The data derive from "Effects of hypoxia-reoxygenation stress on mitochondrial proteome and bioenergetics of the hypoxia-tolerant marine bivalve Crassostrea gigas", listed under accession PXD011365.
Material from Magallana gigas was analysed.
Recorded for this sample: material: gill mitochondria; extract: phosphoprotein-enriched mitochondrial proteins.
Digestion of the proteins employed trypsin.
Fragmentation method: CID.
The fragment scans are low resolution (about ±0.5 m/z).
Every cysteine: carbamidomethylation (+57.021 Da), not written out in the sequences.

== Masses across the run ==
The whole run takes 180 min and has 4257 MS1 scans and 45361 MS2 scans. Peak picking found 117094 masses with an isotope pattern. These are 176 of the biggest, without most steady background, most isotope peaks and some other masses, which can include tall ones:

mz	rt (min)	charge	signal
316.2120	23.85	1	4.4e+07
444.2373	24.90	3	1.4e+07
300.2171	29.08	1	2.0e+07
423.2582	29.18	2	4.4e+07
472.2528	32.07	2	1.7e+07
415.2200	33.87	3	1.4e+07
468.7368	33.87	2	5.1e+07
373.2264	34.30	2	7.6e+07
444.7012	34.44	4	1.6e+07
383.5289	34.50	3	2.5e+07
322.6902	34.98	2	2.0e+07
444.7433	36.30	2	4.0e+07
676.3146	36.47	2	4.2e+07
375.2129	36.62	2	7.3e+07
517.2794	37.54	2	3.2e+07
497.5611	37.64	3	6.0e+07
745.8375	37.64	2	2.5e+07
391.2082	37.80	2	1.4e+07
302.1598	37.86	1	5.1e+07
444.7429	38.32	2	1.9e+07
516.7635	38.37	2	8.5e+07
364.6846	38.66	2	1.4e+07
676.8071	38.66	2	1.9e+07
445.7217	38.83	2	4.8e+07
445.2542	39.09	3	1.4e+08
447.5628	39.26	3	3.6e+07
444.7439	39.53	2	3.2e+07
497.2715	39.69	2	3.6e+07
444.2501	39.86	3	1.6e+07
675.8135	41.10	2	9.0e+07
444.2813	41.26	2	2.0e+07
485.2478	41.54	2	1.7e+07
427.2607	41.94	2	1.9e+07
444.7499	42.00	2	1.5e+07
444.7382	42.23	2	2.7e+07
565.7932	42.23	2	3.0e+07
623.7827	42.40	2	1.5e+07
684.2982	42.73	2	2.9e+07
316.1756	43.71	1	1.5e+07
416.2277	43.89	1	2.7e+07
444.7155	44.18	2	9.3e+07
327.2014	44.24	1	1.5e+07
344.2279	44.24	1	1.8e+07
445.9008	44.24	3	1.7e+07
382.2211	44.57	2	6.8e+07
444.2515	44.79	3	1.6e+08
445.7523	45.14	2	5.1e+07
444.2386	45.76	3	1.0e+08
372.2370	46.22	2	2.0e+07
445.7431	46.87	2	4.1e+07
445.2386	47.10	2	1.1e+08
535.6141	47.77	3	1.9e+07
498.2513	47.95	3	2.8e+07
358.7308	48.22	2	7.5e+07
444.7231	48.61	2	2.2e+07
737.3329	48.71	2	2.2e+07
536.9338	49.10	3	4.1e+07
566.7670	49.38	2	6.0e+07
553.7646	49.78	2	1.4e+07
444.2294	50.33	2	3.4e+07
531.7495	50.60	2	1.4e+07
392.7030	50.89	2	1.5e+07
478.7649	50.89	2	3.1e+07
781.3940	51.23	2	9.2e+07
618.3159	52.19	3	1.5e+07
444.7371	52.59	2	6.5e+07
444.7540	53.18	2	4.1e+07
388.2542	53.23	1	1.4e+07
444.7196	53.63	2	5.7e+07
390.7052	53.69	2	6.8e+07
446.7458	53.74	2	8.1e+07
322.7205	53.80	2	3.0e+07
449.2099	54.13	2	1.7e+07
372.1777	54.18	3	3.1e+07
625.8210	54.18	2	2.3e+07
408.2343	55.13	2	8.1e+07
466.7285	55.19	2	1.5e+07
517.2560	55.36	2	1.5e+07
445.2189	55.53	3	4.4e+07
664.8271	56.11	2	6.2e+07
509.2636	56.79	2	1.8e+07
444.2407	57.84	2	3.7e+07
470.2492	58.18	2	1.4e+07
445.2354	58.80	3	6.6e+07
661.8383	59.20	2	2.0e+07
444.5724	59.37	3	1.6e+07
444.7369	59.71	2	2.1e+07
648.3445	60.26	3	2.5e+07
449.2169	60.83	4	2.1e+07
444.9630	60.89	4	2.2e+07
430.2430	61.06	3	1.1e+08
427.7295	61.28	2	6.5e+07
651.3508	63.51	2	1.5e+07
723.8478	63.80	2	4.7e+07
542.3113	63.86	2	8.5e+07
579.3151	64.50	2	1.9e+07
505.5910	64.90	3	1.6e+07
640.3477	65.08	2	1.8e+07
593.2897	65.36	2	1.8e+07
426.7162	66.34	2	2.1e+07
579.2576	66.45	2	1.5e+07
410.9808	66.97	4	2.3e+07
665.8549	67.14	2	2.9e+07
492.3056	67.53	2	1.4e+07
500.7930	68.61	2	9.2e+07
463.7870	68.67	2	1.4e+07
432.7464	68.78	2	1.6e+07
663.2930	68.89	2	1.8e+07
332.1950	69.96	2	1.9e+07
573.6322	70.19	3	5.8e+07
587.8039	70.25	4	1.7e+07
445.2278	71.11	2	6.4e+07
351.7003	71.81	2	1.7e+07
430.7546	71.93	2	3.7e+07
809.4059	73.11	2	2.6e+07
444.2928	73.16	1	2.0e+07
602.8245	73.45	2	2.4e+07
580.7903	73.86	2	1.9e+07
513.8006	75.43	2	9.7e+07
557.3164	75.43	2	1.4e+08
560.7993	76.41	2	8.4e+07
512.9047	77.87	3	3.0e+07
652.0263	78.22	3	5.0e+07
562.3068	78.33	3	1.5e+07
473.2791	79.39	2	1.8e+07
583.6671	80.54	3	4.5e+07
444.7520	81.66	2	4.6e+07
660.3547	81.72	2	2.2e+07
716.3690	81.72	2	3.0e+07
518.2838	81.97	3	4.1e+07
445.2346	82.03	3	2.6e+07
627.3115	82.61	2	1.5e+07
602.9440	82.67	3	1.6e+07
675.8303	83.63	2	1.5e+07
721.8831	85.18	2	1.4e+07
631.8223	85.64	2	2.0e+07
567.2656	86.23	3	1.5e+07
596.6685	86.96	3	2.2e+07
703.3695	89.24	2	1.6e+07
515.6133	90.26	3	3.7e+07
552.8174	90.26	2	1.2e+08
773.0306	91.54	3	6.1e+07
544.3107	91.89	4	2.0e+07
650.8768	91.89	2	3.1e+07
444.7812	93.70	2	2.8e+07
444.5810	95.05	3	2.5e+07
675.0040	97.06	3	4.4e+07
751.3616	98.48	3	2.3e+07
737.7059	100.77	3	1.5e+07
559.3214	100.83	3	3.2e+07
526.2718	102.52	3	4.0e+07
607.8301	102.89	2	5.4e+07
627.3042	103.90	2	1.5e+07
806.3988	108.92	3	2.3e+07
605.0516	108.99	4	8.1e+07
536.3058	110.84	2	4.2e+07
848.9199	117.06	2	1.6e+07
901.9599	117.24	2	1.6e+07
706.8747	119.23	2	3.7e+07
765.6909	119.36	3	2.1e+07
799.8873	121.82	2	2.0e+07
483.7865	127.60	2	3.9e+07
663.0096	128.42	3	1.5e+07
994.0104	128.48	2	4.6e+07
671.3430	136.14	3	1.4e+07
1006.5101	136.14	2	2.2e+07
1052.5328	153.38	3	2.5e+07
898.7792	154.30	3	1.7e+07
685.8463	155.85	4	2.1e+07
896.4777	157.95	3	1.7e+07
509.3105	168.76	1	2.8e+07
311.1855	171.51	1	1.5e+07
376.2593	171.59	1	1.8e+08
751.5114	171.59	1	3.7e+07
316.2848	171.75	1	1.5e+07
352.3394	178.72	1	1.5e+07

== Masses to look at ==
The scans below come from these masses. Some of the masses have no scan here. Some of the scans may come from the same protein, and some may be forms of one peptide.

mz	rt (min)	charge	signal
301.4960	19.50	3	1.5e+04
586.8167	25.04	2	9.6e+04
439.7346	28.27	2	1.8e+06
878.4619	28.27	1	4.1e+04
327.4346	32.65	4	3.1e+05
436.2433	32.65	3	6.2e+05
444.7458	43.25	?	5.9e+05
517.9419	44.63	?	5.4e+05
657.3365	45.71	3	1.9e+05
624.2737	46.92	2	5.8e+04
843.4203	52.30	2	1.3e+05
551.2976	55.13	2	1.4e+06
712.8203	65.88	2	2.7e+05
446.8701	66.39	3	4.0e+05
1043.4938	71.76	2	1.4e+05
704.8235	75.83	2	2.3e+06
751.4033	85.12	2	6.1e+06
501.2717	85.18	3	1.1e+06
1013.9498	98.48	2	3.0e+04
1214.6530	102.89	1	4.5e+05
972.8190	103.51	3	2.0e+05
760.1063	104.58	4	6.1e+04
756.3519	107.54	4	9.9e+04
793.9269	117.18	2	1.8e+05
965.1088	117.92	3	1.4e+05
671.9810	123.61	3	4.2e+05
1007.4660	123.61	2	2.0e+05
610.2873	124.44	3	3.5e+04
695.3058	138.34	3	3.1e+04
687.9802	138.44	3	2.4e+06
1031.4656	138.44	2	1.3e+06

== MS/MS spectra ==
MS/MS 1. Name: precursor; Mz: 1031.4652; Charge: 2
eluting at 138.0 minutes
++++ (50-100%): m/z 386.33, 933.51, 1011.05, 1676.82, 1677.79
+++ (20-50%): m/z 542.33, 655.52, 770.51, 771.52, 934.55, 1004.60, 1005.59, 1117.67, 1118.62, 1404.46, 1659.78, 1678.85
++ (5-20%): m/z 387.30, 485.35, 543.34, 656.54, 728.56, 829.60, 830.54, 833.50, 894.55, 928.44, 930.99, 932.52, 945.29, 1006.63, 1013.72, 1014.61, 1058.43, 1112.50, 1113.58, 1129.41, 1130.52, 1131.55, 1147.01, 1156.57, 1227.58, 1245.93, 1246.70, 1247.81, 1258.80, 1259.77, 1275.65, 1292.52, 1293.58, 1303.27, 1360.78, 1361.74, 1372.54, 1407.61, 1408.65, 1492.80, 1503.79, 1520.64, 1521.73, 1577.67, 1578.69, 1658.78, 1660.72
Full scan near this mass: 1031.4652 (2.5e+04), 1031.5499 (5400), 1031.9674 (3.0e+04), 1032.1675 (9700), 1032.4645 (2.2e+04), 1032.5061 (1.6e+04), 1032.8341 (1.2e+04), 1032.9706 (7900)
Best hit: YYDEMNELAYDLGVPNR
ID confidence: secure
Interpreted peaks: 386.33 is y3+ +PNR | 485.35 is y4+ +V | 542.33 is y5+ +G | 655.52 is y6+ +L | 770.51 is y7+ +D | 933.51 is y8+ +Y | 1004.60 is y9+ +A | 1117.67 is y10+ +L | 1246.70 is y11+ +E | 1360.78 is y12+ +N | 945.29 is b7+ | 1058.43 is b8+ +L | 1129.41 is b9+ +A | 1292.52 is b10+ +Y | 1407.61 is b11+ +D | 1520.64 is b12+ +L | 1577.67 is b13+ +G | 1676.82 is b14+ +V | 928.44 is b7-NH3+ | 1112.50 is b9-NH3+ | 1275.65 is b10-NH3+ | 1503.79 is b12-NH3+ | 1658.78 is b14-H2O+ | 1659.78 is b14-NH3+ | 1492.80 is a12+ | 387.30 is y3+ isotope | 543.34 is y5+ isotope | 656.54 is y6+ isotope | 771.52 is y7+ isotope | 934.55 is y8+ isotope | 1005.59 is y9+ isotope | 1113.58 is b9-NH3+ isotope | 1118.62 is y10+ isotope | 1130.52 is b9+ isotope | 1247.81 is y11+ isotope | 1293.58 is b10+ isotope | 1361.74 is y12+ isotope | 1408.65 is b11+ isotope | 1521.73 is b12+ isotope | 1578.69 is b13+ isotope | 1660.72 is b14-NH3+ isotope | 1677.79 is b14+ isotope

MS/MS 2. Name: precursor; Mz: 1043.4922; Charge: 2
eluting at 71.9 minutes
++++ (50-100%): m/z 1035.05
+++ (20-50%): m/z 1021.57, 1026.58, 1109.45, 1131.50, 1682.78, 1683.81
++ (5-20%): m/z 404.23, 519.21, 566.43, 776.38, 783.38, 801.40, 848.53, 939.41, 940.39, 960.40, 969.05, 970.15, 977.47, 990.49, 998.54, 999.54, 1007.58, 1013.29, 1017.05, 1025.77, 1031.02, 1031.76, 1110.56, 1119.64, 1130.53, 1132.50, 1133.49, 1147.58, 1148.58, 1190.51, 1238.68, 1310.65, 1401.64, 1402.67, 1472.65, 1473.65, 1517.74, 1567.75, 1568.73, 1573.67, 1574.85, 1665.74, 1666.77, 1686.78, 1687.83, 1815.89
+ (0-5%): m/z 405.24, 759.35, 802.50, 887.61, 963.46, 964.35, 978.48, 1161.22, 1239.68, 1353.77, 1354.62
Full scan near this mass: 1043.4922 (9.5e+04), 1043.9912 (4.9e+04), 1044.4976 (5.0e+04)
Best hit: NRELTAYEAVYQEDQTR
ID confidence: secure
Interpreted peaks: 404.23 is y3+ +QTR | 519.21 is y4+ +D | 776.38 is y6+ +QE | 939.41 is y7+ +Y | 1109.45 is y9+ +AV | 1238.68 is y10+ +E | 1401.64 is y11+ +Y | 1472.65 is y12+ +A | 1573.67 is y13+ +T | 1686.78 is y14+ +L | 1815.89 is y15+ +E | 848.53 is b7+ | 977.47 is b8+ +E | 1147.58 is b10+ +AV | 1310.65 is b11+ +Y | 1567.75 is b13+ +QE | 1682.78 is b14+ +D | 759.35 is y6-NH3+ | 960.40 is b8-NH3+ | 1130.53 is b10-NH3+ | 1665.74 is b14-NH3+ | 1119.64 is a10+ | 405.24 is y3+ isotope | 940.39 is y7+ isotope | 978.48 is b8+ isotope | 1110.56 is y9+ isotope | 1148.58 is b10+ isotope | 1239.68 is y10+ isotope | 1402.67 is y11+ isotope | 1473.65 is y12+ isotope | 1568.73 is b13+ isotope | 1574.85 is y13+ isotope | 1666.77 is b14-NH3+ isotope | 1683.81 is b14+ isotope | 1687.83 is y14+ isotope

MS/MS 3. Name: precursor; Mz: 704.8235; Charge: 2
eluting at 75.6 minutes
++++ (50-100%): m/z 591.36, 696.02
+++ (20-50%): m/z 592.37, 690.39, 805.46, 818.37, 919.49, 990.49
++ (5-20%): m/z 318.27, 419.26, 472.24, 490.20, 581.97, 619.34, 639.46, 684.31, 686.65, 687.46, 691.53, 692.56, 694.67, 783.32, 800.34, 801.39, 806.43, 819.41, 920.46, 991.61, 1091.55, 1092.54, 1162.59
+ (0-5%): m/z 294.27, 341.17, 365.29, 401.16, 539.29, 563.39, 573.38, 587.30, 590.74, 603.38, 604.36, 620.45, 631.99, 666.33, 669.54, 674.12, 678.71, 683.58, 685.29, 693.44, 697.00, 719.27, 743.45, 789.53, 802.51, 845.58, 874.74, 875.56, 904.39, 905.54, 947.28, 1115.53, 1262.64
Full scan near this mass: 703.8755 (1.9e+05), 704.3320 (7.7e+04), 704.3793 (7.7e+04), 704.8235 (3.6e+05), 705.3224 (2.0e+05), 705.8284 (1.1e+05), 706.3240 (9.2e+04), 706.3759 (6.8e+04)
Best hit: MDATANDVPEAFK
ID confidence: secure
Interpreted peaks: 294.27 is y2+ +FK | 365.29 is y3+ +A | 591.36 is y5+ +PE | 690.39 is y6+ +V | 805.46 is y7+ +D | 919.49 is y8+ +N | 990.49 is y9+ +A | 1091.55 is y10+ +T | 1162.59 is y11+ +A | 581.97 is y11++ | 639.46 is y12++ +D | 318.27 is b3+ +MDA | 419.26 is b4+ +T | 490.20 is b5+ +A | 604.36 is b6+ +N | 719.27 is b7+ +D | 818.37 is b8+ +V | 1115.53 is b11+ +PEA | 1262.64 is b12+ +F | 573.38 is y5-H2O+ | 401.16 is b4-H2O+ | 472.24 is b5-H2O+ | 587.30 is b6-NH3+ | 800.34 is b8-H2O+ | 801.39 is b8-NH3+ | 696.02 is precursor-H2O++ | 592.37 is y5+ isotope | 691.53 is y6+ isotope | 802.51 is b8-NH3+ isotope | 806.43 is y7+ isotope | 819.41 is b8+ isotope | 920.46 is y8+ isotope | 991.61 is y9+ isotope | 1092.54 is y10+ isotope

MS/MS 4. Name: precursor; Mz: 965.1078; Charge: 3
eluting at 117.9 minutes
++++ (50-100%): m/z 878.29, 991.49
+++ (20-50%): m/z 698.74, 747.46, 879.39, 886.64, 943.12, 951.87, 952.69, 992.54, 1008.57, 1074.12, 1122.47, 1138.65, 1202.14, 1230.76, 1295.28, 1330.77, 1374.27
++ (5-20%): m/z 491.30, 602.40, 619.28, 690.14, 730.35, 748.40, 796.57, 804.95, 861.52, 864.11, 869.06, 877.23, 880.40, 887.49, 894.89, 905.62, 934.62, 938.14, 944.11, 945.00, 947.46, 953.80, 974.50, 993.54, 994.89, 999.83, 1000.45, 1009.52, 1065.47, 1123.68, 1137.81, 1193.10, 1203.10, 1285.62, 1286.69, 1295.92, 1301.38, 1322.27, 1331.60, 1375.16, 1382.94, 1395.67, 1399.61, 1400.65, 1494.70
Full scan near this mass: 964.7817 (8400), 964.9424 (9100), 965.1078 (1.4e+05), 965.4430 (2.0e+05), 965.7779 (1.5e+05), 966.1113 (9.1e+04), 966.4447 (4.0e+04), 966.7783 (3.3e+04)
Best hit: YEYNGPRDETGIVNYMIMQQGEASK
ID confidence: secure
Interpreted peaks: 491.30 is y5+ | 619.28 is y6+ +Q | 747.46 is y7+ +Q | 878.29 is y8+ +M | 991.49 is y9+ +I | 1122.47 is y10+ +M | 1285.62 is y11+ +Y | 1399.61 is y12+ +N | 1301.38 is y23++ | 1395.67 is b12+ | 1494.70 is b13+ +V | 804.95 is b14++ +N | 886.64 is b15++ +Y | 951.87 is b16++ +M | 1008.57 is b17++ +I | 1074.12 is b18++ +M | 1202.14 is b20++ +QQ | 1230.76 is b21++ +G | 1295.28 is b22++ +E | 1330.77 is b23++ +A | 1374.27 is b24++ +S | 730.35 is y7-NH3+ | 690.14 is b12-NH3++ | 943.12 is b16-H2O++ | 1193.10 is b20-H2O++ | 748.40 is y7+ isotope | 879.39 is y8+ isotope | 992.54 is y9+ isotope | 1400.65 is y12+ isotope

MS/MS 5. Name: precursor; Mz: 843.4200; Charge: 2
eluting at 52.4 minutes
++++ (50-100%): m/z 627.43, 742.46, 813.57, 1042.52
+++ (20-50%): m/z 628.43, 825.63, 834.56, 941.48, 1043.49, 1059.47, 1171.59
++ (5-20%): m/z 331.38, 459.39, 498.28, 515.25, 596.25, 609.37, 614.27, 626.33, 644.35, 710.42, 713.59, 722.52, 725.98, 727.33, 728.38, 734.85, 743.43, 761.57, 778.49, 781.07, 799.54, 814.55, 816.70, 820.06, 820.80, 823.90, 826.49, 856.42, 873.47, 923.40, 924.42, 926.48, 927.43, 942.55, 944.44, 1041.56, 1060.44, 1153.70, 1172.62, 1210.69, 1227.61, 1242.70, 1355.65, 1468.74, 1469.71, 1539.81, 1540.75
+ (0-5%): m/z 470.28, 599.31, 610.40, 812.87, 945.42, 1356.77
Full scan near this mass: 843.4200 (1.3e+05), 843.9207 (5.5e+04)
Best hit: LESNAETQADPAQLAK
ID confidence: secure
Interpreted peaks: 331.38 is y3+ +LAK | 459.39 is y4+ +Q | 627.43 is y6+ +PA | 742.46 is y7+ +D | 813.57 is y8+ +A | 941.48 is y9+ +Q | 1042.52 is y10+ +T | 1171.59 is y11+ +E | 1242.70 is y12+ +A | 722.52 is y14++ +SN | 515.25 is b5+ | 644.35 is b6+ +E | 873.47 is b8+ +TQ | 944.44 is b9+ +A | 1059.47 is b10+ +D | 1227.61 is b12+ +PA | 1355.65 is b13+ +Q | 1468.74 is b14+ +L | 1539.81 is b15+ +A | 609.37 is y6-H2O+ | 1153.70 is y11-H2O+ | 713.59 is y14-H2O++ | 498.28 is b5-NH3+ | 626.33 is b6-H2O+ | 727.33 is b7-H2O+ | 728.38 is b7-NH3+ | 856.42 is b8-NH3+ | 926.48 is b9-H2O+ | 1041.56 is b10-H2O+ | 834.56 is precursor-H2O++ | 628.43 is y6+ isotope | 743.43 is y7+ isotope | 814.55 is y8+ isotope | 942.55 is y9+ isotope | 945.42 is b9+ isotope | 1043.49 is y10+ isotope | 1060.44 is b10+ isotope | 1172.62 is y11+ isotope | 1469.71 is b14+ isotope | 1540.75 is b15+ isotope

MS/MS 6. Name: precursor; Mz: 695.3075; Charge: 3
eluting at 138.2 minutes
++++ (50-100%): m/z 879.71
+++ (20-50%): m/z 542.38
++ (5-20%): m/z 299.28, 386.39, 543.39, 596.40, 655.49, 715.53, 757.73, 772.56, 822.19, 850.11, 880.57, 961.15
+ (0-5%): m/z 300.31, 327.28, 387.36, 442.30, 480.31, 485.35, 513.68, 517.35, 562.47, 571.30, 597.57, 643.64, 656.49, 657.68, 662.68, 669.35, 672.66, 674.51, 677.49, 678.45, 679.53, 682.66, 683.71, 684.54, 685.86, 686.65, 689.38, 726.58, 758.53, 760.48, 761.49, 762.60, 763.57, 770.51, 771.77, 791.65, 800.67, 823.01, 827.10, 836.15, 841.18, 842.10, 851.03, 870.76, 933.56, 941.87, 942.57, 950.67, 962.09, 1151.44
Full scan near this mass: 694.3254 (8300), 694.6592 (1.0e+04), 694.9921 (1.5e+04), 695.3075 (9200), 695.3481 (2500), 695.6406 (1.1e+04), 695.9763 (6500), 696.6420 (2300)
Relative to scan 1, the neutral mass is about 21.98 Da heavier. Recurring here: that scan's y3+, y4+, y5+, y6+, y7+ and y8+.
Best hit: YYDEMNELAYDLGVPNR, carrying a sodium ion in place of a proton (+21.982 Da) at an undetermined site
ID confidence: probable
Interpreted peaks: 386.39 is y3+ +PNR | 485.35 is y4+ +V | 542.38 is y5+ +G | 655.49 is y6+ +L | 770.51 is y7+ +D | 933.56 is y8+ +Y | 757.73 is y13++ | 822.19 is y14++ +E | 879.71 is y15++ +D | 961.15 is y16++ +Y | 327.28 is b2+ +YY | 715.53 is b11++ | 850.11 is b14++ +LGV | 299.28 is a2+ | 387.36 is y3+ isotope | 543.39 is y5+ isotope | 656.49 is y6+ isotope

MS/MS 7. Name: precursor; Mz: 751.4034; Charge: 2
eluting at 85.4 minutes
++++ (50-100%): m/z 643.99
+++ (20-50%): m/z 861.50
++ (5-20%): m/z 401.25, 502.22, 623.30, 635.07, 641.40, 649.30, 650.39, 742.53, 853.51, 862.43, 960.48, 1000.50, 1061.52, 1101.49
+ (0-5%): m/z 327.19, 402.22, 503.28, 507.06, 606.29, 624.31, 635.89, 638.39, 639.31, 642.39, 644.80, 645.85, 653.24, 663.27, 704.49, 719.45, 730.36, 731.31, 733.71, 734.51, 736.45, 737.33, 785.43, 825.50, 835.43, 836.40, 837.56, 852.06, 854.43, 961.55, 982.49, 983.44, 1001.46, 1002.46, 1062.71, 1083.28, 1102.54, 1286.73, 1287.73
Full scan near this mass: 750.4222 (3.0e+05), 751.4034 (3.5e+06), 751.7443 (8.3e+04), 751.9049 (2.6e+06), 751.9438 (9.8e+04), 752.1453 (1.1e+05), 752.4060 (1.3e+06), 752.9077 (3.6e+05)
Best hit: TNPQTVLVFTPER
ID confidence: secure
Interpreted peaks: 401.25 is y3+ +PER | 502.22 is y4+ +T | 649.30 is y5+ +F | 861.50 is y7+ +LV | 960.48 is y8+ +V | 1061.52 is y9+ +T | 1286.73 is y11+ +PQ | 643.99 is y11++ | 641.40 is b6+ | 853.51 is b8+ +LV | 1000.50 is b9+ +F | 1101.49 is b10+ +T | 635.07 is y11-H2O++ | 623.30 is b6-H2O+ | 736.45 is b7-H2O+ | 835.43 is b8-H2O+ | 982.49 is b9-H2O+ | 742.53 is precursor-H2O++ | 402.22 is y3+ isotope | 503.28 is y4+ isotope | 642.39 is b6+ isotope | 650.39 is y5+ isotope | 854.43 is b8+ isotope | 862.43 is y7+ isotope | 961.55 is y8+ isotope | 1001.46 is b9+ isotope | 1062.71 is y9+ isotope | 1102.54 is b10+ isotope | 1287.73 is y11+ isotope

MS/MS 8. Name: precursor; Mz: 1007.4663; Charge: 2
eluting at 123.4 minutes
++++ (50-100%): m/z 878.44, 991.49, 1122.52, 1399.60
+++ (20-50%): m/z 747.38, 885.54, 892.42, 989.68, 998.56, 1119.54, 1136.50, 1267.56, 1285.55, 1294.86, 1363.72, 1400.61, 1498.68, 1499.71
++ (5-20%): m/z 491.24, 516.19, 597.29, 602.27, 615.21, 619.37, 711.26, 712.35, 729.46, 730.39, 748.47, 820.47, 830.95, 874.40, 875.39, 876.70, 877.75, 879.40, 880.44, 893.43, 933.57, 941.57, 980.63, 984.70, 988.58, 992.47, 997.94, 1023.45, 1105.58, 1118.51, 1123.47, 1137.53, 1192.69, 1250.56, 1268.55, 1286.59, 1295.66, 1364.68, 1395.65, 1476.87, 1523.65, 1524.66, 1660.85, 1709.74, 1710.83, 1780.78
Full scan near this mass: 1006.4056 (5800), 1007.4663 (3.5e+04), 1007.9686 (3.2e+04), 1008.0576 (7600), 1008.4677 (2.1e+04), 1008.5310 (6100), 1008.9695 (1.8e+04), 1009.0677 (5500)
Relative to scan 4, the neutral mass is about 879.38 Da lighter. The peaks in common include that scan's y5+, y6+, y7+, y8+, y9+, y10+, y11+ and y12+. Moved by the same mass: scan 4's b12+ to 516.19 (b5+ here), b13+ to 615.21 (b6+ here).
Best hit: DETGIVNYMIMQQGEASK
ID confidence: secure
Interpreted peaks: 491.24 is y5+ | 619.37 is y6+ +Q | 747.38 is y7+ +Q | 878.44 is y8+ +M | 991.49 is y9+ +I | 1122.52 is y10+ +M | 1285.55 is y11+ +Y | 1399.60 is y12+ +N | 1498.68 is y13+ +V | 885.54 is y16++ +TGI | 516.19 is b5+ | 615.21 is b6+ +V | 892.42 is b8+ +NY | 1023.45 is b9+ +M | 1136.50 is b10+ +I | 1267.56 is b11+ +M | 1395.65 is b12+ +Q | 1523.65 is b13+ +Q | 1709.74 is b15+ +GE | 1780.78 is b16+ +A | 602.27 is y6-NH3+ | 730.39 is y7-NH3+ | 1105.58 is y10-NH3+ | 597.29 is b6-H2O+ | 711.26 is b7-H2O+ | 712.35 is b7-NH3+ | 874.40 is b8-H2O+ | 875.39 is b8-NH3+ | 1118.51 is b10-H2O+ | 1119.54 is b10-NH3+ | 1250.56 is b11-NH3+ | 998.56 is precursor-H2O++ | 748.47 is y7+ isotope | 879.40 is y8+ isotope | 893.43 is b8+ isotope | 992.47 is y9+ isotope | 1123.47 is y10+ isotope | 1137.53 is b10+ isotope | 1286.59 is y11+ isotope | 1400.61 is y12+ isotope | 1499.71 is y13+ isotope | 1524.66 is b13+ isotope | 1710.83 is b15+ isotope

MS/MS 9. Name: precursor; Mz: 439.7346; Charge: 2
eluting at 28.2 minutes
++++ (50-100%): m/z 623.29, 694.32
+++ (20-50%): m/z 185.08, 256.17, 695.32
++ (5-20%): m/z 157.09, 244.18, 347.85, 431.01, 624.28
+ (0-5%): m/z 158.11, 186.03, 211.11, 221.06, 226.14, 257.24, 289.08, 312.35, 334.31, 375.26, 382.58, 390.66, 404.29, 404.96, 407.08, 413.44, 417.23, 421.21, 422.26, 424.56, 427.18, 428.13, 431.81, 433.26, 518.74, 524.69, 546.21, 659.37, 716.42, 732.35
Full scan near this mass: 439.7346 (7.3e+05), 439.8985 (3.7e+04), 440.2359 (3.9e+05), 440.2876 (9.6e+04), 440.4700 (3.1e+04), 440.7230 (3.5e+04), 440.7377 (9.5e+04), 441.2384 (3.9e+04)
Best hit: ALAPSYEK
ID confidence: secure
Interpreted peaks: 623.29 is y5+ | 694.32 is y6+ +A | 347.85 is y6++ | 404.29 is y7++ +L | 185.08 is b2+ +AL | 256.17 is b3+ +A | 157.09 is a2+ | 431.01 is precursor-H2O++ | 624.28 is y5+ isotope | 695.32 is y6+ isotope

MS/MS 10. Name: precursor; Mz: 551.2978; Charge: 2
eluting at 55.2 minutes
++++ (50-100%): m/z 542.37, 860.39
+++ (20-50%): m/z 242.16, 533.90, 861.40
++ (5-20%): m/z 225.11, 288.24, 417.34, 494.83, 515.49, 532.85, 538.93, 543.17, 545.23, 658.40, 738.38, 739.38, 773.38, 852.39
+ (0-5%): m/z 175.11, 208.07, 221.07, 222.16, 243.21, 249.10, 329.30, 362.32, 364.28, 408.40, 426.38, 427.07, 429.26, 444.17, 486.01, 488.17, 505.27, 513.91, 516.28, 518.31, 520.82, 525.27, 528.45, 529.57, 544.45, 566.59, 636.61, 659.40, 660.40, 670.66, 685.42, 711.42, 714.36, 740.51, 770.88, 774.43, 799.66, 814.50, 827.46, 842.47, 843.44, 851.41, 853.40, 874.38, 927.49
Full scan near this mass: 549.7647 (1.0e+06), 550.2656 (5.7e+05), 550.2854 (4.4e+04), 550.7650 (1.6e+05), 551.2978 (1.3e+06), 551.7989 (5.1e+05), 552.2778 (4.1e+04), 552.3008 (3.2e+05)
Best hit: LQSDLQELR
ID confidence: secure
Interpreted peaks: 175.11 is y1+ +R | 288.24 is y2+ +L | 417.34 is y3+ +E | 545.23 is y4+ +Q | 658.40 is y5+ +L | 773.38 is y6+ +D | 860.39 is y7+ +S | 494.83 is y8++ +Q | 242.16 is b2+ +LQ | 329.30 is b3+ +S | 444.17 is b4+ +D | 685.42 is b6+ +LQ | 814.50 is b7+ +E | 927.49 is b8+ +L | 842.47 is y7-H2O+ | 225.11 is b2-NH3+ | 427.07 is b4-NH3+ | 542.37 is precursor-H2O++ | 659.40 is y5+ isotope | 774.43 is y6+ isotope | 861.40 is y7+ isotope

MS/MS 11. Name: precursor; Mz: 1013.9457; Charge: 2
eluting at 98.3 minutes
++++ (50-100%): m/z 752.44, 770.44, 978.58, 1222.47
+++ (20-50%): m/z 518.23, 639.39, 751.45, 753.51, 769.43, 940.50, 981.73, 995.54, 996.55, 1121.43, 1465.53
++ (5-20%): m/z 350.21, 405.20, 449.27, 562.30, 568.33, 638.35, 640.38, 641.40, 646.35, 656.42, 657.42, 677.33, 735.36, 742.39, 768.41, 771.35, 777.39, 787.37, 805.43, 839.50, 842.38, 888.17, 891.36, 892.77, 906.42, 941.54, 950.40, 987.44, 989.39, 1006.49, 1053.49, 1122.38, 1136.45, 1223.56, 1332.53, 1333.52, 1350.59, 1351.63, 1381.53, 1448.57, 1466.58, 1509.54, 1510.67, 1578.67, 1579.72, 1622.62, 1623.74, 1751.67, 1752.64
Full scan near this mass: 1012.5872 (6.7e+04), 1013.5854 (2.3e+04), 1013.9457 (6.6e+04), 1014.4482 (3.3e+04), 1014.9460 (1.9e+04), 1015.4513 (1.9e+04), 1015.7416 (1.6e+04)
Best hit: AYDVLDQTDDNMQLEEK
ID confidence: secure
Interpreted peaks: 405.20 is y3+ +EEK | 518.23 is y4+ +L | 646.35 is y5+ +Q | 777.39 is y6+ +M | 891.36 is y7+ +N | 1006.49 is y8+ +D | 1121.43 is y9+ +D | 1222.47 is y10+ +T | 1350.59 is y11+ +Q | 1465.53 is y12+ +D | 1578.67 is y13+ +L | 839.50 is y14++ +V | 978.58 is y16++ +YD | 350.21 is b3+ +AYD | 449.27 is b4+ +V | 562.30 is b5+ +L | 677.33 is b6+ +D | 805.43 is b7+ +Q | 906.42 is b8+ +T | 1136.45 is b10+ +DD | 1381.53 is b12+ +NM | 1509.54 is b13+ +Q | 1622.62 is b14+ +L | 1751.67 is b15+ +E | 989.39 is y8-NH3+ | 1332.53 is y11-H2O+ | 1333.52 is y11-NH3+ | 1448.57 is y12-NH3+ | 787.37 is b7-H2O+ | 1122.38 is y9+ isotope | 1223.56 is y10+ isotope | 1351.63 is y11+ isotope | 1466.58 is y12+ isotope | 1510.67 is b13+ isotope | 1579.72 is y13+ isotope | 1623.74 is b14+ isotope | 1752.64 is b15+ isotope

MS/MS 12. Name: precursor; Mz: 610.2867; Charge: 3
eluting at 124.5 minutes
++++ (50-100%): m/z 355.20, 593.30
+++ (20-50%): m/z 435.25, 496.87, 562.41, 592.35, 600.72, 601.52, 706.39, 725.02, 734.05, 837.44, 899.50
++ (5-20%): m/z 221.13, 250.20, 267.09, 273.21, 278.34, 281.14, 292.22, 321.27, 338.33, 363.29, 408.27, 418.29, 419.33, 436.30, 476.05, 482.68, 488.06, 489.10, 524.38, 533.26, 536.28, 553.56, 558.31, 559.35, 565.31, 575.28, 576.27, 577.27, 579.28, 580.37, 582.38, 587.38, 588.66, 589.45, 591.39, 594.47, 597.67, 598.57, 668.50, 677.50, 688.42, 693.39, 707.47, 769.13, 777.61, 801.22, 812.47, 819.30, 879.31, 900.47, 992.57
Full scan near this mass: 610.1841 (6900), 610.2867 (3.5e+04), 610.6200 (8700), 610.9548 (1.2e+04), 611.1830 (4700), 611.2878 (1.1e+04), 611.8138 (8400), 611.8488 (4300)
Best hit: (ac)-DKFNMSNLMETLSEK
ID confidence: secure
Interpreted peaks: 363.29 is y3+ +SEK | 577.27 is y5+ +TL | 706.39 is y6+ +E | 837.44 is y7+ +M | 879.31 is b7+ | 992.57 is b8+ +L | 496.87 is b8++ | 562.41 is b9++ +M | 677.50 is b11++ +ET | 734.05 is b12++ +L | 777.61 is b13++ +S | 559.35 is y5-H2O+ | 688.42 is y6-H2O+ | 668.50 is b11-H2O++ | 725.02 is b12-H2O++ | 476.05 is y8++ or y4+ | 707.47 is y6+ isotope

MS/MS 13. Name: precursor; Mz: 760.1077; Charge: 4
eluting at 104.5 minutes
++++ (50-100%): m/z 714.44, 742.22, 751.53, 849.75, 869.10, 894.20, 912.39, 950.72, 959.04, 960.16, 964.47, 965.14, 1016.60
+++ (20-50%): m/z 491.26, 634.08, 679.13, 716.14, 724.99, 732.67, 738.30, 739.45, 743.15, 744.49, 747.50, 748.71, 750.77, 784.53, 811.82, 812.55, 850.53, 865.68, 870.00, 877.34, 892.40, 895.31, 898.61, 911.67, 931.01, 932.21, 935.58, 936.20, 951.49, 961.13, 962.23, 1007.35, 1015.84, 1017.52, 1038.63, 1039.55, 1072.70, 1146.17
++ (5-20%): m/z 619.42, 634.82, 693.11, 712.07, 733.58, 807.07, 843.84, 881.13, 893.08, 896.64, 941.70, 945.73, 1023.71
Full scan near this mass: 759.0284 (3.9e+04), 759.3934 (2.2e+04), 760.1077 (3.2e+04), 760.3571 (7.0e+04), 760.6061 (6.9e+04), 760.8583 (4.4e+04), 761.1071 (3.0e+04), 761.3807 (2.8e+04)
Against scan 4, this peptide measures about 144.10 Da heavier. Recurring here: that scan's y5+, y6+ and y7+. Moved by the same mass, divided by the ion's charge: that scan's b18++ to 1146.17 (b19++ here).
Best hit: KYEYNGPRDETGIVNYMIM(ox)QQGEASK
ID confidence: probable
Interpreted peaks: 491.26 is y5+ | 619.42 is y6+ +Q | 747.50 is y7+ +Q | 811.82 is b14++ | 869.10 is b15++ +N | 950.72 is b16++ +Y | 1072.70 is b18++ +MI | 1146.17 is b19++ +M(ox) | 877.34 is y8-NH3+ | 738.30 is b6-NH3+ | 1015.84 is y18++ or b17++

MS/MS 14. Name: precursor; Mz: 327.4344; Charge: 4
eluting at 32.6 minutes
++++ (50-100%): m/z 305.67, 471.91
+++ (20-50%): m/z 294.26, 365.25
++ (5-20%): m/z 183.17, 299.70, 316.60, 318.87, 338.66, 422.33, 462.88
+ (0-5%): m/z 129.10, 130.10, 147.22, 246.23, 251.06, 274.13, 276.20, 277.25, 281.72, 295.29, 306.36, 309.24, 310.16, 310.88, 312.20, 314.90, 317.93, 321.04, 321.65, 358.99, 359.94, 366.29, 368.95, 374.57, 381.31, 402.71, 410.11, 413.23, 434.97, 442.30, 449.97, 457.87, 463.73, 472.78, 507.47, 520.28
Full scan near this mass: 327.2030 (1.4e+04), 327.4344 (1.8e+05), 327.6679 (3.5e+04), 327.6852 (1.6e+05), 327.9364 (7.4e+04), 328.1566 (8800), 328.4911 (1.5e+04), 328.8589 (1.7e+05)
Best hit: YLKEHATVAFK
ID confidence: secure
Interpreted peaks: 294.26 is y2+ +FK | 365.25 is y3+ +A | 183.17 is y3++ | 318.87 is y6++ +ATV | 422.33 is b7++ | 471.91 is b8++ +V | 462.88 is b8-H2O++ | 366.29 is y3+ isotope

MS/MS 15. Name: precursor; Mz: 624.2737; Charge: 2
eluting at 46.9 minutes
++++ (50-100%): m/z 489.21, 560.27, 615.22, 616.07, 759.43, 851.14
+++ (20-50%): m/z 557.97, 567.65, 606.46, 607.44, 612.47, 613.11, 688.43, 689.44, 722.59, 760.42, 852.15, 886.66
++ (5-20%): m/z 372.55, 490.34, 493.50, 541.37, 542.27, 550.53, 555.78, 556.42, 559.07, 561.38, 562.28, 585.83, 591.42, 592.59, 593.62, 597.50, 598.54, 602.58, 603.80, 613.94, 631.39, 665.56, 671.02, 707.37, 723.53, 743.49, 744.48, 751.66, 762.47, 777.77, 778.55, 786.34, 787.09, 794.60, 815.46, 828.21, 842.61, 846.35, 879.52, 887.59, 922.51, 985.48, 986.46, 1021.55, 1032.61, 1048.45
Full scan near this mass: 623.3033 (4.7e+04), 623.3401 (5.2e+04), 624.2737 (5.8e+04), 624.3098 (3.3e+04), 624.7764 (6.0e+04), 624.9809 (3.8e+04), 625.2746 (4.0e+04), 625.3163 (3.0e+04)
Best hit: AKDPQ(deam)FAPEED
ID confidence: probable
Interpreted peaks: 489.21 is y4+ | 560.27 is y5+ +A | 707.37 is y6+ +F | 1048.45 is y9+ +DPQ(deam) | 541.37 is b5+ | 688.43 is b6+ +F | 759.43 is b7+ +A | 985.48 is b9+ +PE | 557.97 is b10++ +E | 615.22 is precursor-H2O++ | 490.34 is y4+ isotope | 561.38 is y5+ isotope | 760.42 is b7+ isotope | 986.46 is b9+ isotope

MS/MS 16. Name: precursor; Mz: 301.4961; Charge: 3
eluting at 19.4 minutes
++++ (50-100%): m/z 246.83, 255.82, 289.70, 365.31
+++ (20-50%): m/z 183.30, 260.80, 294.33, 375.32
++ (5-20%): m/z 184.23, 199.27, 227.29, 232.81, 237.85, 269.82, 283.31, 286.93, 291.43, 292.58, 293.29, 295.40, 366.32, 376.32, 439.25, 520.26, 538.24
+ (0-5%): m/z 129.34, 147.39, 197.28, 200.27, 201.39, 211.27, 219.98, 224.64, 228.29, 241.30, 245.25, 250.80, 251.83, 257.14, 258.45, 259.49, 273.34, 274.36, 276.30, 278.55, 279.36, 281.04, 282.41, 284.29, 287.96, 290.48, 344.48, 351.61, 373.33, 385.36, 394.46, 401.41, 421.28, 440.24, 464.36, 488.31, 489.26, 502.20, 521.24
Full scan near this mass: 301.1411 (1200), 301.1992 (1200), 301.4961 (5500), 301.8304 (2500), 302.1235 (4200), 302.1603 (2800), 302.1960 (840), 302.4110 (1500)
Compared with scan 14, this peptide measures about 404.24 Da lighter. Shared peaks include that scan's y2+, y3+ and y3++. Moved by the same mass, divided by the ion's charge: that scan's b8++ to 269.82 (b5++ here).
Best hit: EHATVAFK
ID confidence: probable
Interpreted peaks: 294.33 is y2+ +FK | 365.31 is y3+ +A | 183.30 is y3++ | 464.36 is y4+ +V | 232.81 is y4++ | 283.31 is y5++ +T | 439.25 is b4+ | 538.24 is b5+ +V | 269.82 is b5++ | 520.26 is b5-H2O+ | 260.80 is b5-H2O++ | 366.32 is y3+ isotope | 440.24 is b4+ isotope | 521.24 is b5-H2O+ isotope

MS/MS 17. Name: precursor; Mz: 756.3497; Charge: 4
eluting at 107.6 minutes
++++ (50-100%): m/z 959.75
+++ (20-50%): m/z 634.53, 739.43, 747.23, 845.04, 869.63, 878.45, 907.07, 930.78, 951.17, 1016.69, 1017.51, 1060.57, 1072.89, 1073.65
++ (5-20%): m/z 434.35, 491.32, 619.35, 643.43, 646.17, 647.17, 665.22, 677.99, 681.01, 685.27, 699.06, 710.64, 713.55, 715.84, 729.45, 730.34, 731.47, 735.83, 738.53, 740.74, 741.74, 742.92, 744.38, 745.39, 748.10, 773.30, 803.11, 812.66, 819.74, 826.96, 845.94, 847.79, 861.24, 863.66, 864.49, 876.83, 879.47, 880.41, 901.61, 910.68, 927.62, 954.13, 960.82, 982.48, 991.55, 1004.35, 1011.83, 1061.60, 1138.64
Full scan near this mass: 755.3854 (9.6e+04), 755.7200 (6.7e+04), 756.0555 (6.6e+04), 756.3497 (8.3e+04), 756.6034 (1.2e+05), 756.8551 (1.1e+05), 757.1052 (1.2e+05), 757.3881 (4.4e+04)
Against scan 13, the neutral mass is about 15.03 Da lighter. The peaks in common include that scan's b16++, y5+, y6+ and y7+. Moved by the same mass, divided by the ion's charge: that scan's b19++ to 1138.64.
Best hit: KYEYN(deam)GPRDETGIVNYMIMQQGEASK
ID confidence: probable
Interpreted peaks: 434.35 is y4+ | 491.32 is y5+ +G | 619.35 is y6+ +Q | 747.23 is y7+ +Q | 878.45 is y8+ +M | 991.55 is y9+ +I | 643.43 is y11++ +YM | 812.66 is b14++ | 869.63 is b15++ +N | 951.17 is b16++ +Y | 634.53 is b16+++ | 1016.69 is b17++ +M | 715.84 is b18+++ +I | 1138.64 is b19++ +M | 845.04 is b21+++ +QQ | 907.07 is b23+++ +GE | 930.78 is b24+++ +A | 959.75 is b25+++ +S | 729.45 is y7-H2O+ | 730.34 is y7-NH3+ | 739.43 is b6-NH3+ | 731.47 is y7-NH3+ isotope | 748.10 is y7+ isotope | 879.47 is y8+ isotope

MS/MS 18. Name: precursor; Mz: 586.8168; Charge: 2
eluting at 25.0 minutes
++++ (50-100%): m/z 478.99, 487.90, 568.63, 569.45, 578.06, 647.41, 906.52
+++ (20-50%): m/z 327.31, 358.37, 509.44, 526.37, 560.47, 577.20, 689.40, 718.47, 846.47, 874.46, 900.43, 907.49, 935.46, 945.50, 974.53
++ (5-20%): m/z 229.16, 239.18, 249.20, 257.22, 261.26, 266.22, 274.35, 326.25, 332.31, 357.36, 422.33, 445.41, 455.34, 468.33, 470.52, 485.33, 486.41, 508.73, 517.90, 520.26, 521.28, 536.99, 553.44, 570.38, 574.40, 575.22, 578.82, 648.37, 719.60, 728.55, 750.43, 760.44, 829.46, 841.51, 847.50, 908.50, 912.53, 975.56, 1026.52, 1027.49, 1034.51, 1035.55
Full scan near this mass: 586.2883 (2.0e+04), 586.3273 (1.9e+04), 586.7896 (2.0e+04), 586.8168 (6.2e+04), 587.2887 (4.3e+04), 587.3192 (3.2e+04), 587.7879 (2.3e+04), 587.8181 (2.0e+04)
Best hit: VVQQASDIANK
ID confidence: secure
Interpreted peaks: 261.26 is y2+ +NK | 332.31 is y3+ +A | 445.41 is y4+ +I | 560.47 is y5+ +D | 647.41 is y6+ +S | 718.47 is y7+ +A | 846.47 is y8+ +Q | 974.53 is y9+ +Q | 487.90 is y9++ | 327.31 is b3+ +VVQ | 455.34 is b4+ +Q | 526.37 is b5+ +A | 728.55 is b7+ +SD | 841.51 is b8+ +I | 912.53 is b9+ +A | 1026.52 is b10+ +N | 829.46 is y8-NH3+ | 509.44 is b5-NH3+ | 578.06 is precursor-H2O++ | 648.37 is y6+ isotope | 719.60 is y7+ isotope | 847.50 is y8+ isotope | 975.56 is y9+ isotope

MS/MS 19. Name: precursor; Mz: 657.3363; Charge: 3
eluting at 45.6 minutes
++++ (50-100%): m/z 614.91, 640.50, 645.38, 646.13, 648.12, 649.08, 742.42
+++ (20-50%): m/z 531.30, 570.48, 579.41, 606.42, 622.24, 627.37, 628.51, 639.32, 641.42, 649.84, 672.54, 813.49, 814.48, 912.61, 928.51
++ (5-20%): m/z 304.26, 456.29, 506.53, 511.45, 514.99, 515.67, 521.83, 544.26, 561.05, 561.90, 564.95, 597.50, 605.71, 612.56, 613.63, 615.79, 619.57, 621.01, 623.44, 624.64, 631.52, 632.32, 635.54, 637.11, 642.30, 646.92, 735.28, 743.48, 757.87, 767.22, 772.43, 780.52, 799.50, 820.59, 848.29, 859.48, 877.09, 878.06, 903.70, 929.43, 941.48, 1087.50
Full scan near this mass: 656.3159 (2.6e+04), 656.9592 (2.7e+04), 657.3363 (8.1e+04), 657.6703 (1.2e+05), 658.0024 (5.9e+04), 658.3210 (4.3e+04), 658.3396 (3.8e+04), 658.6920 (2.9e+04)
Against scan 5, this peptide measures about 284.16 Da heavier. Shared peaks include that scan's y6+, y7+, y8+ and y9+. Moved by the same mass: that scan's b5+ to 799.50 (b7+ here), b6+ to 928.51 (b8+ here).
Best hit: QRLESNAETQADPAQLAK
ID confidence: secure
Interpreted peaks: 627.37 is y6+ | 742.42 is y7+ +D | 813.49 is y8+ +A | 941.48 is y9+ +Q | 521.83 is y10++ +T | 622.24 is y12++ +AE | 799.50 is b7+ | 928.51 is b8+ +E | 515.67 is b9++ +T | 579.41 is b10++ +Q | 672.54 is b12++ +AD | 820.59 is b15++ +PAQ | 877.09 is b16++ +L | 912.61 is b17++ +A | 570.48 is b10-H2O++ | 614.91 is b11++ or y17+++ | 743.48 is y7+ isotope | 814.48 is y8+ isotope | 929.43 is b8+ isotope

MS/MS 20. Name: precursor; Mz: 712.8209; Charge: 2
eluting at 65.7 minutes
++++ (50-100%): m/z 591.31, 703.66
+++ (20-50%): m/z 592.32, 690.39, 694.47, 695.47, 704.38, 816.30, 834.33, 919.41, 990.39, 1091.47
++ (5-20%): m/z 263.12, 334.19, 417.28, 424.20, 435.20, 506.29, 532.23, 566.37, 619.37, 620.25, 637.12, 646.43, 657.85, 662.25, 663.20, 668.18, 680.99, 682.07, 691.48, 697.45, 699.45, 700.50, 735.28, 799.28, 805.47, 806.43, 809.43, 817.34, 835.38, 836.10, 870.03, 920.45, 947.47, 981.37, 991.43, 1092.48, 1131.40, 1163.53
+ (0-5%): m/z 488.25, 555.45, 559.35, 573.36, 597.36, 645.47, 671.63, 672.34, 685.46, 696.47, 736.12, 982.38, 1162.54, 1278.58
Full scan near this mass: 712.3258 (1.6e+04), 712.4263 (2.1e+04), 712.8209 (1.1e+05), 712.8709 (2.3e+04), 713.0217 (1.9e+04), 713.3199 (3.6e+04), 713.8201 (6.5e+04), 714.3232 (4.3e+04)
Against scan 3, the neutral mass is about 15.99 Da heavier. The peaks in common include scan 3's y5+, y6+, y7+, y8+, y9+, y10+ and y11+. Shifted by that mass: scan 3's b3+ to 334.19, b4+ to 435.20, b5+ to 506.29, b7+ to 735.28, b8+ to 834.33.
Best hit: M(ox)DATANDVPEAFK
ID confidence: secure
Interpreted peaks: 591.31 is y5+ | 690.39 is y6+ +V | 805.47 is y7+ +D | 919.41 is y8+ +N | 990.39 is y9+ +A | 1091.47 is y10+ +T | 1162.54 is y11+ +A | 263.12 is b2+ +M(ox)D | 334.19 is b3+ +A | 435.20 is b4+ +T | 506.29 is b5+ +A | 735.28 is b7+ +ND | 834.33 is b8+ +V | 1131.40 is b11+ +PEA | 1278.58 is b12+ +F | 672.34 is y6-H2O+ | 417.28 is b4-H2O+ | 488.25 is b5-H2O+ | 816.30 is b8-H2O+ | 703.66 is precursor-H2O++ | 592.32 is y5+ isotope | 691.48 is y6+ isotope | 736.12 is b7+ isotope | 835.38 is b8+ isotope | 920.45 is y8+ isotope | 991.43 is y9+ isotope | 1092.48 is y10+ isotope

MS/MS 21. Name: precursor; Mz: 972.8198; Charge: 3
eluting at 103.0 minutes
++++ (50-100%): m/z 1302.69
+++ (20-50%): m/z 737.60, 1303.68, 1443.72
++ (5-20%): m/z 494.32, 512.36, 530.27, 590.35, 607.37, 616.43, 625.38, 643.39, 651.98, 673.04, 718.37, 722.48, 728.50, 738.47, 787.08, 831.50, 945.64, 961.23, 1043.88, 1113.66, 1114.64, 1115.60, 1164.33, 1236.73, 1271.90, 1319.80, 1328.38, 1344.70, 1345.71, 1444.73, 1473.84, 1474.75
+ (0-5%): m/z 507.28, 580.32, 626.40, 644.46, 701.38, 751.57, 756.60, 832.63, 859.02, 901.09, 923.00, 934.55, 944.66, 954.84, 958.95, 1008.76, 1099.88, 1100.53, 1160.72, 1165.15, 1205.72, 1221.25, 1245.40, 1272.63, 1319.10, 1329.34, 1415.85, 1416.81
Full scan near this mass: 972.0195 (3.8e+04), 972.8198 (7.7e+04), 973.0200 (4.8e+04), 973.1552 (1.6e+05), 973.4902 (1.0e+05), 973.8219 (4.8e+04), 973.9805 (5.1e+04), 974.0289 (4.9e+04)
Best hit: VVNSSEEDKENIVPSESEILQNTISR
ID confidence: secure
Interpreted peaks: 590.35 is y5+ | 718.37 is y6+ +Q | 831.50 is y7+ +L | 944.66 is y8+ +I | 1160.72 is y10+ +SE | 1473.84 is y13+ +PSE | 737.60 is y13++ | 787.08 is y14++ +V | 1302.69 is y23++ | 1344.70 is b12+ | 673.04 is b12++ | 1443.72 is b13+ +V | 722.48 is b13++ | 1164.33 is b21++ | 1221.25 is b22++ +N | 1328.38 is b24++ +TI | 701.38 is y6-NH3+ | 1272.63 is y11-NH3+ | 728.50 is y13-H2O++ | 832.63 is y7+ isotope | 1345.71 is b12+ isotope | 1444.73 is b13+ isotope | 1474.75 is y13+ isotope

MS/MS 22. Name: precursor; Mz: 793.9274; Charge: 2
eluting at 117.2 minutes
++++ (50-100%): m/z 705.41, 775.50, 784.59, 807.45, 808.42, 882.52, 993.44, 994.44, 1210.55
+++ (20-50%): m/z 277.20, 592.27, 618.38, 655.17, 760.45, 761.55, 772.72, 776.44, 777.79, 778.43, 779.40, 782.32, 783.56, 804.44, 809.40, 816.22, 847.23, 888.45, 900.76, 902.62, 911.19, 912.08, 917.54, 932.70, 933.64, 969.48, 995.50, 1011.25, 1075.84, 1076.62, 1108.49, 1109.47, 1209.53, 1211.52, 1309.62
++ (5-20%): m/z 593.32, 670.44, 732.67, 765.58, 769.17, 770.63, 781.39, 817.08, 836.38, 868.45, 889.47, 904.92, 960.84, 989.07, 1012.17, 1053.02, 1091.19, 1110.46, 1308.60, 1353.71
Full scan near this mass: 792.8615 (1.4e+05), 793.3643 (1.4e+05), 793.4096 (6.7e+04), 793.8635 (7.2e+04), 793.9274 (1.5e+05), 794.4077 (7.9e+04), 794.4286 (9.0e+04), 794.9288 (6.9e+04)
Best hit: DLQEAILVSPMGVSK
ID confidence: probable
Interpreted peaks: 618.38 is y6+ | 705.41 is y7+ +S | 804.44 is y8+ +V | 917.54 is y9+ +L | 670.44 is b6+ | 783.56 is b7+ +L | 882.52 is b8+ +V | 969.48 is b9+ +S | 1353.71 is b13+

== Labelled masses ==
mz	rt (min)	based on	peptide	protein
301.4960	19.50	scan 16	EHATVAFK	Protein disulfide-isomerase (K1QCC9)
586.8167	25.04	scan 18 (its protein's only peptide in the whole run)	VVQQASDIANK	VWFA domain-containing protein (A0A8W8IDR6) (rests on one peptide)
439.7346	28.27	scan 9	ALAPSYEK	Protein disulfide-isomerase (K1QCC9)
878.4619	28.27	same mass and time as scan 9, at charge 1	ALAPSYEK	Protein disulfide-isomerase (K1QCC9)
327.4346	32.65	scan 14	YLKEHATVAFK	Protein disulfide-isomerase (K1QCC9)
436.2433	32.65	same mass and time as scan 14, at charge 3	YLKEHATVAFK	Protein disulfide-isomerase (K1QCC9)
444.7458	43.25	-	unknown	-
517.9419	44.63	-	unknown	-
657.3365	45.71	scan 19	QRLESNAETQADPAQLAK	General vesicular transport factor p115 (A0A8W8IZE3)
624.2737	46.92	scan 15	AKDPQ(deam)FAPEED	ATP synthase F(0) complex subunit e, mitochondrial (K1REP0)
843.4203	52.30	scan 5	LESNAETQADPAQLAK	General vesicular transport factor p115 (A0A8W8IZE3)
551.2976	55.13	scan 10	LQSDLQELR	General vesicular transport factor p115 (A0A8W8IZE3)
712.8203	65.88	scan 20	M(ox)DATANDVPEAFK	Protein disulfide-isomerase (K1QCC9)
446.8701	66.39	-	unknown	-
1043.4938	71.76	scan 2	NRELTAYEAVYQEDQTR	ATP synthase F(0) complex subunit e, mitochondrial (K1REP0)
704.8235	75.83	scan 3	MDATANDVPEAFK	Protein disulfide-isomerase (K1QCC9)
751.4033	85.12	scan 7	TNPQTVLVFTPER	Protein disulfide-isomerase (K1QCC9)
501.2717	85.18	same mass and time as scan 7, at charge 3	TNPQTVLVFTPER	Protein disulfide-isomerase (K1QCC9)
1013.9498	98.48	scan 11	AYDVLDQTDDNMQLEEK	non-specific serine/threonine protein kinase (A0A8W8LZX8)
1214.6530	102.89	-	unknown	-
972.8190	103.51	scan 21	VVNSSEEDKENIVPSESEILQNTISR	General vesicular transport factor p115 (A0A8W8IZE3)
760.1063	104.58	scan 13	KYEYNGPRDETGIVNYMIM(ox)QQGEASK	Protein disulfide-isomerase (K1QCC9)
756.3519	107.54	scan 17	KYEYN(deam)GPRDETGIVNYMIMQQGEASK	Protein disulfide-isomerase (K1QCC9)
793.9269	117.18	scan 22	DLQEAILVSPMGVSK	General vesicular transport factor p115 (A0A8W8IZE3)
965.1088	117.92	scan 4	YEYNGPRDETGIVNYMIMQQGEASK	Protein disulfide-isomerase (K1QCC9)
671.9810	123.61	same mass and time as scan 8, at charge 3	DETGIVNYMIMQQGEASK	Protein disulfide-isomerase (K1QCC9)
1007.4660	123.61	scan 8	DETGIVNYMIMQQGEASK	Protein disulfide-isomerase (K1QCC9)
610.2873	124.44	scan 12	(ac)-DKFNMSNLMETLSEK	non-specific serine/threonine protein kinase (A0A8W8LZX8)
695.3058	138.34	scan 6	YYDEMNELAYDLGVPNR plus a sodium ion in place of a proton (+21.982 Da), site not determined	ATP synthase F(0) complex subunit e, mitochondrial (K1REP0)
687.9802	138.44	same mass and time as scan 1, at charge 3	YYDEMNELAYDLGVPNR	ATP synthase F(0) complex subunit e, mitochondrial (K1REP0)
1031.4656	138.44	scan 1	YYDEMNELAYDLGVPNR	ATP synthase F(0) complex subunit e, mitochondrial (K1REP0)

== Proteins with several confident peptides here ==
- Scans 1, 2, 6 and 15: 3 peptides of ATP synthase F(0) complex subunit e, mitochondrial (CGI_10028023, K1REP0, Magallana gigas). These scans cover residues 35-51, 68-84 and 91-101 of its 101 residues.
- Scans 3, 4, 7, 8, 9, 13, 14, 16, 17 and 20: 8 peptides of Protein disulfide-isomerase (CGI_10019057, K1QCC9, Magallana gigas). These scans cover residues 190-197, 242-267, 328-340, 562-574 and 607-617 of its 622 residues.
- Scans 5, 10, 19, 21 and 22: 5 peptides of General vesicular transport factor p115 (A0A8W8IZE3, Magallana gigas). These scans cover residues 159-173, 764-798 and 827-844 of its 944 residues.
- Scans 11 and 12: 2 peptides of non-specific serine/threonine protein kinase (A0A8W8LZX8, Magallana gigas). These scans cover residues 305-319 and 481-497 of its 536 residues.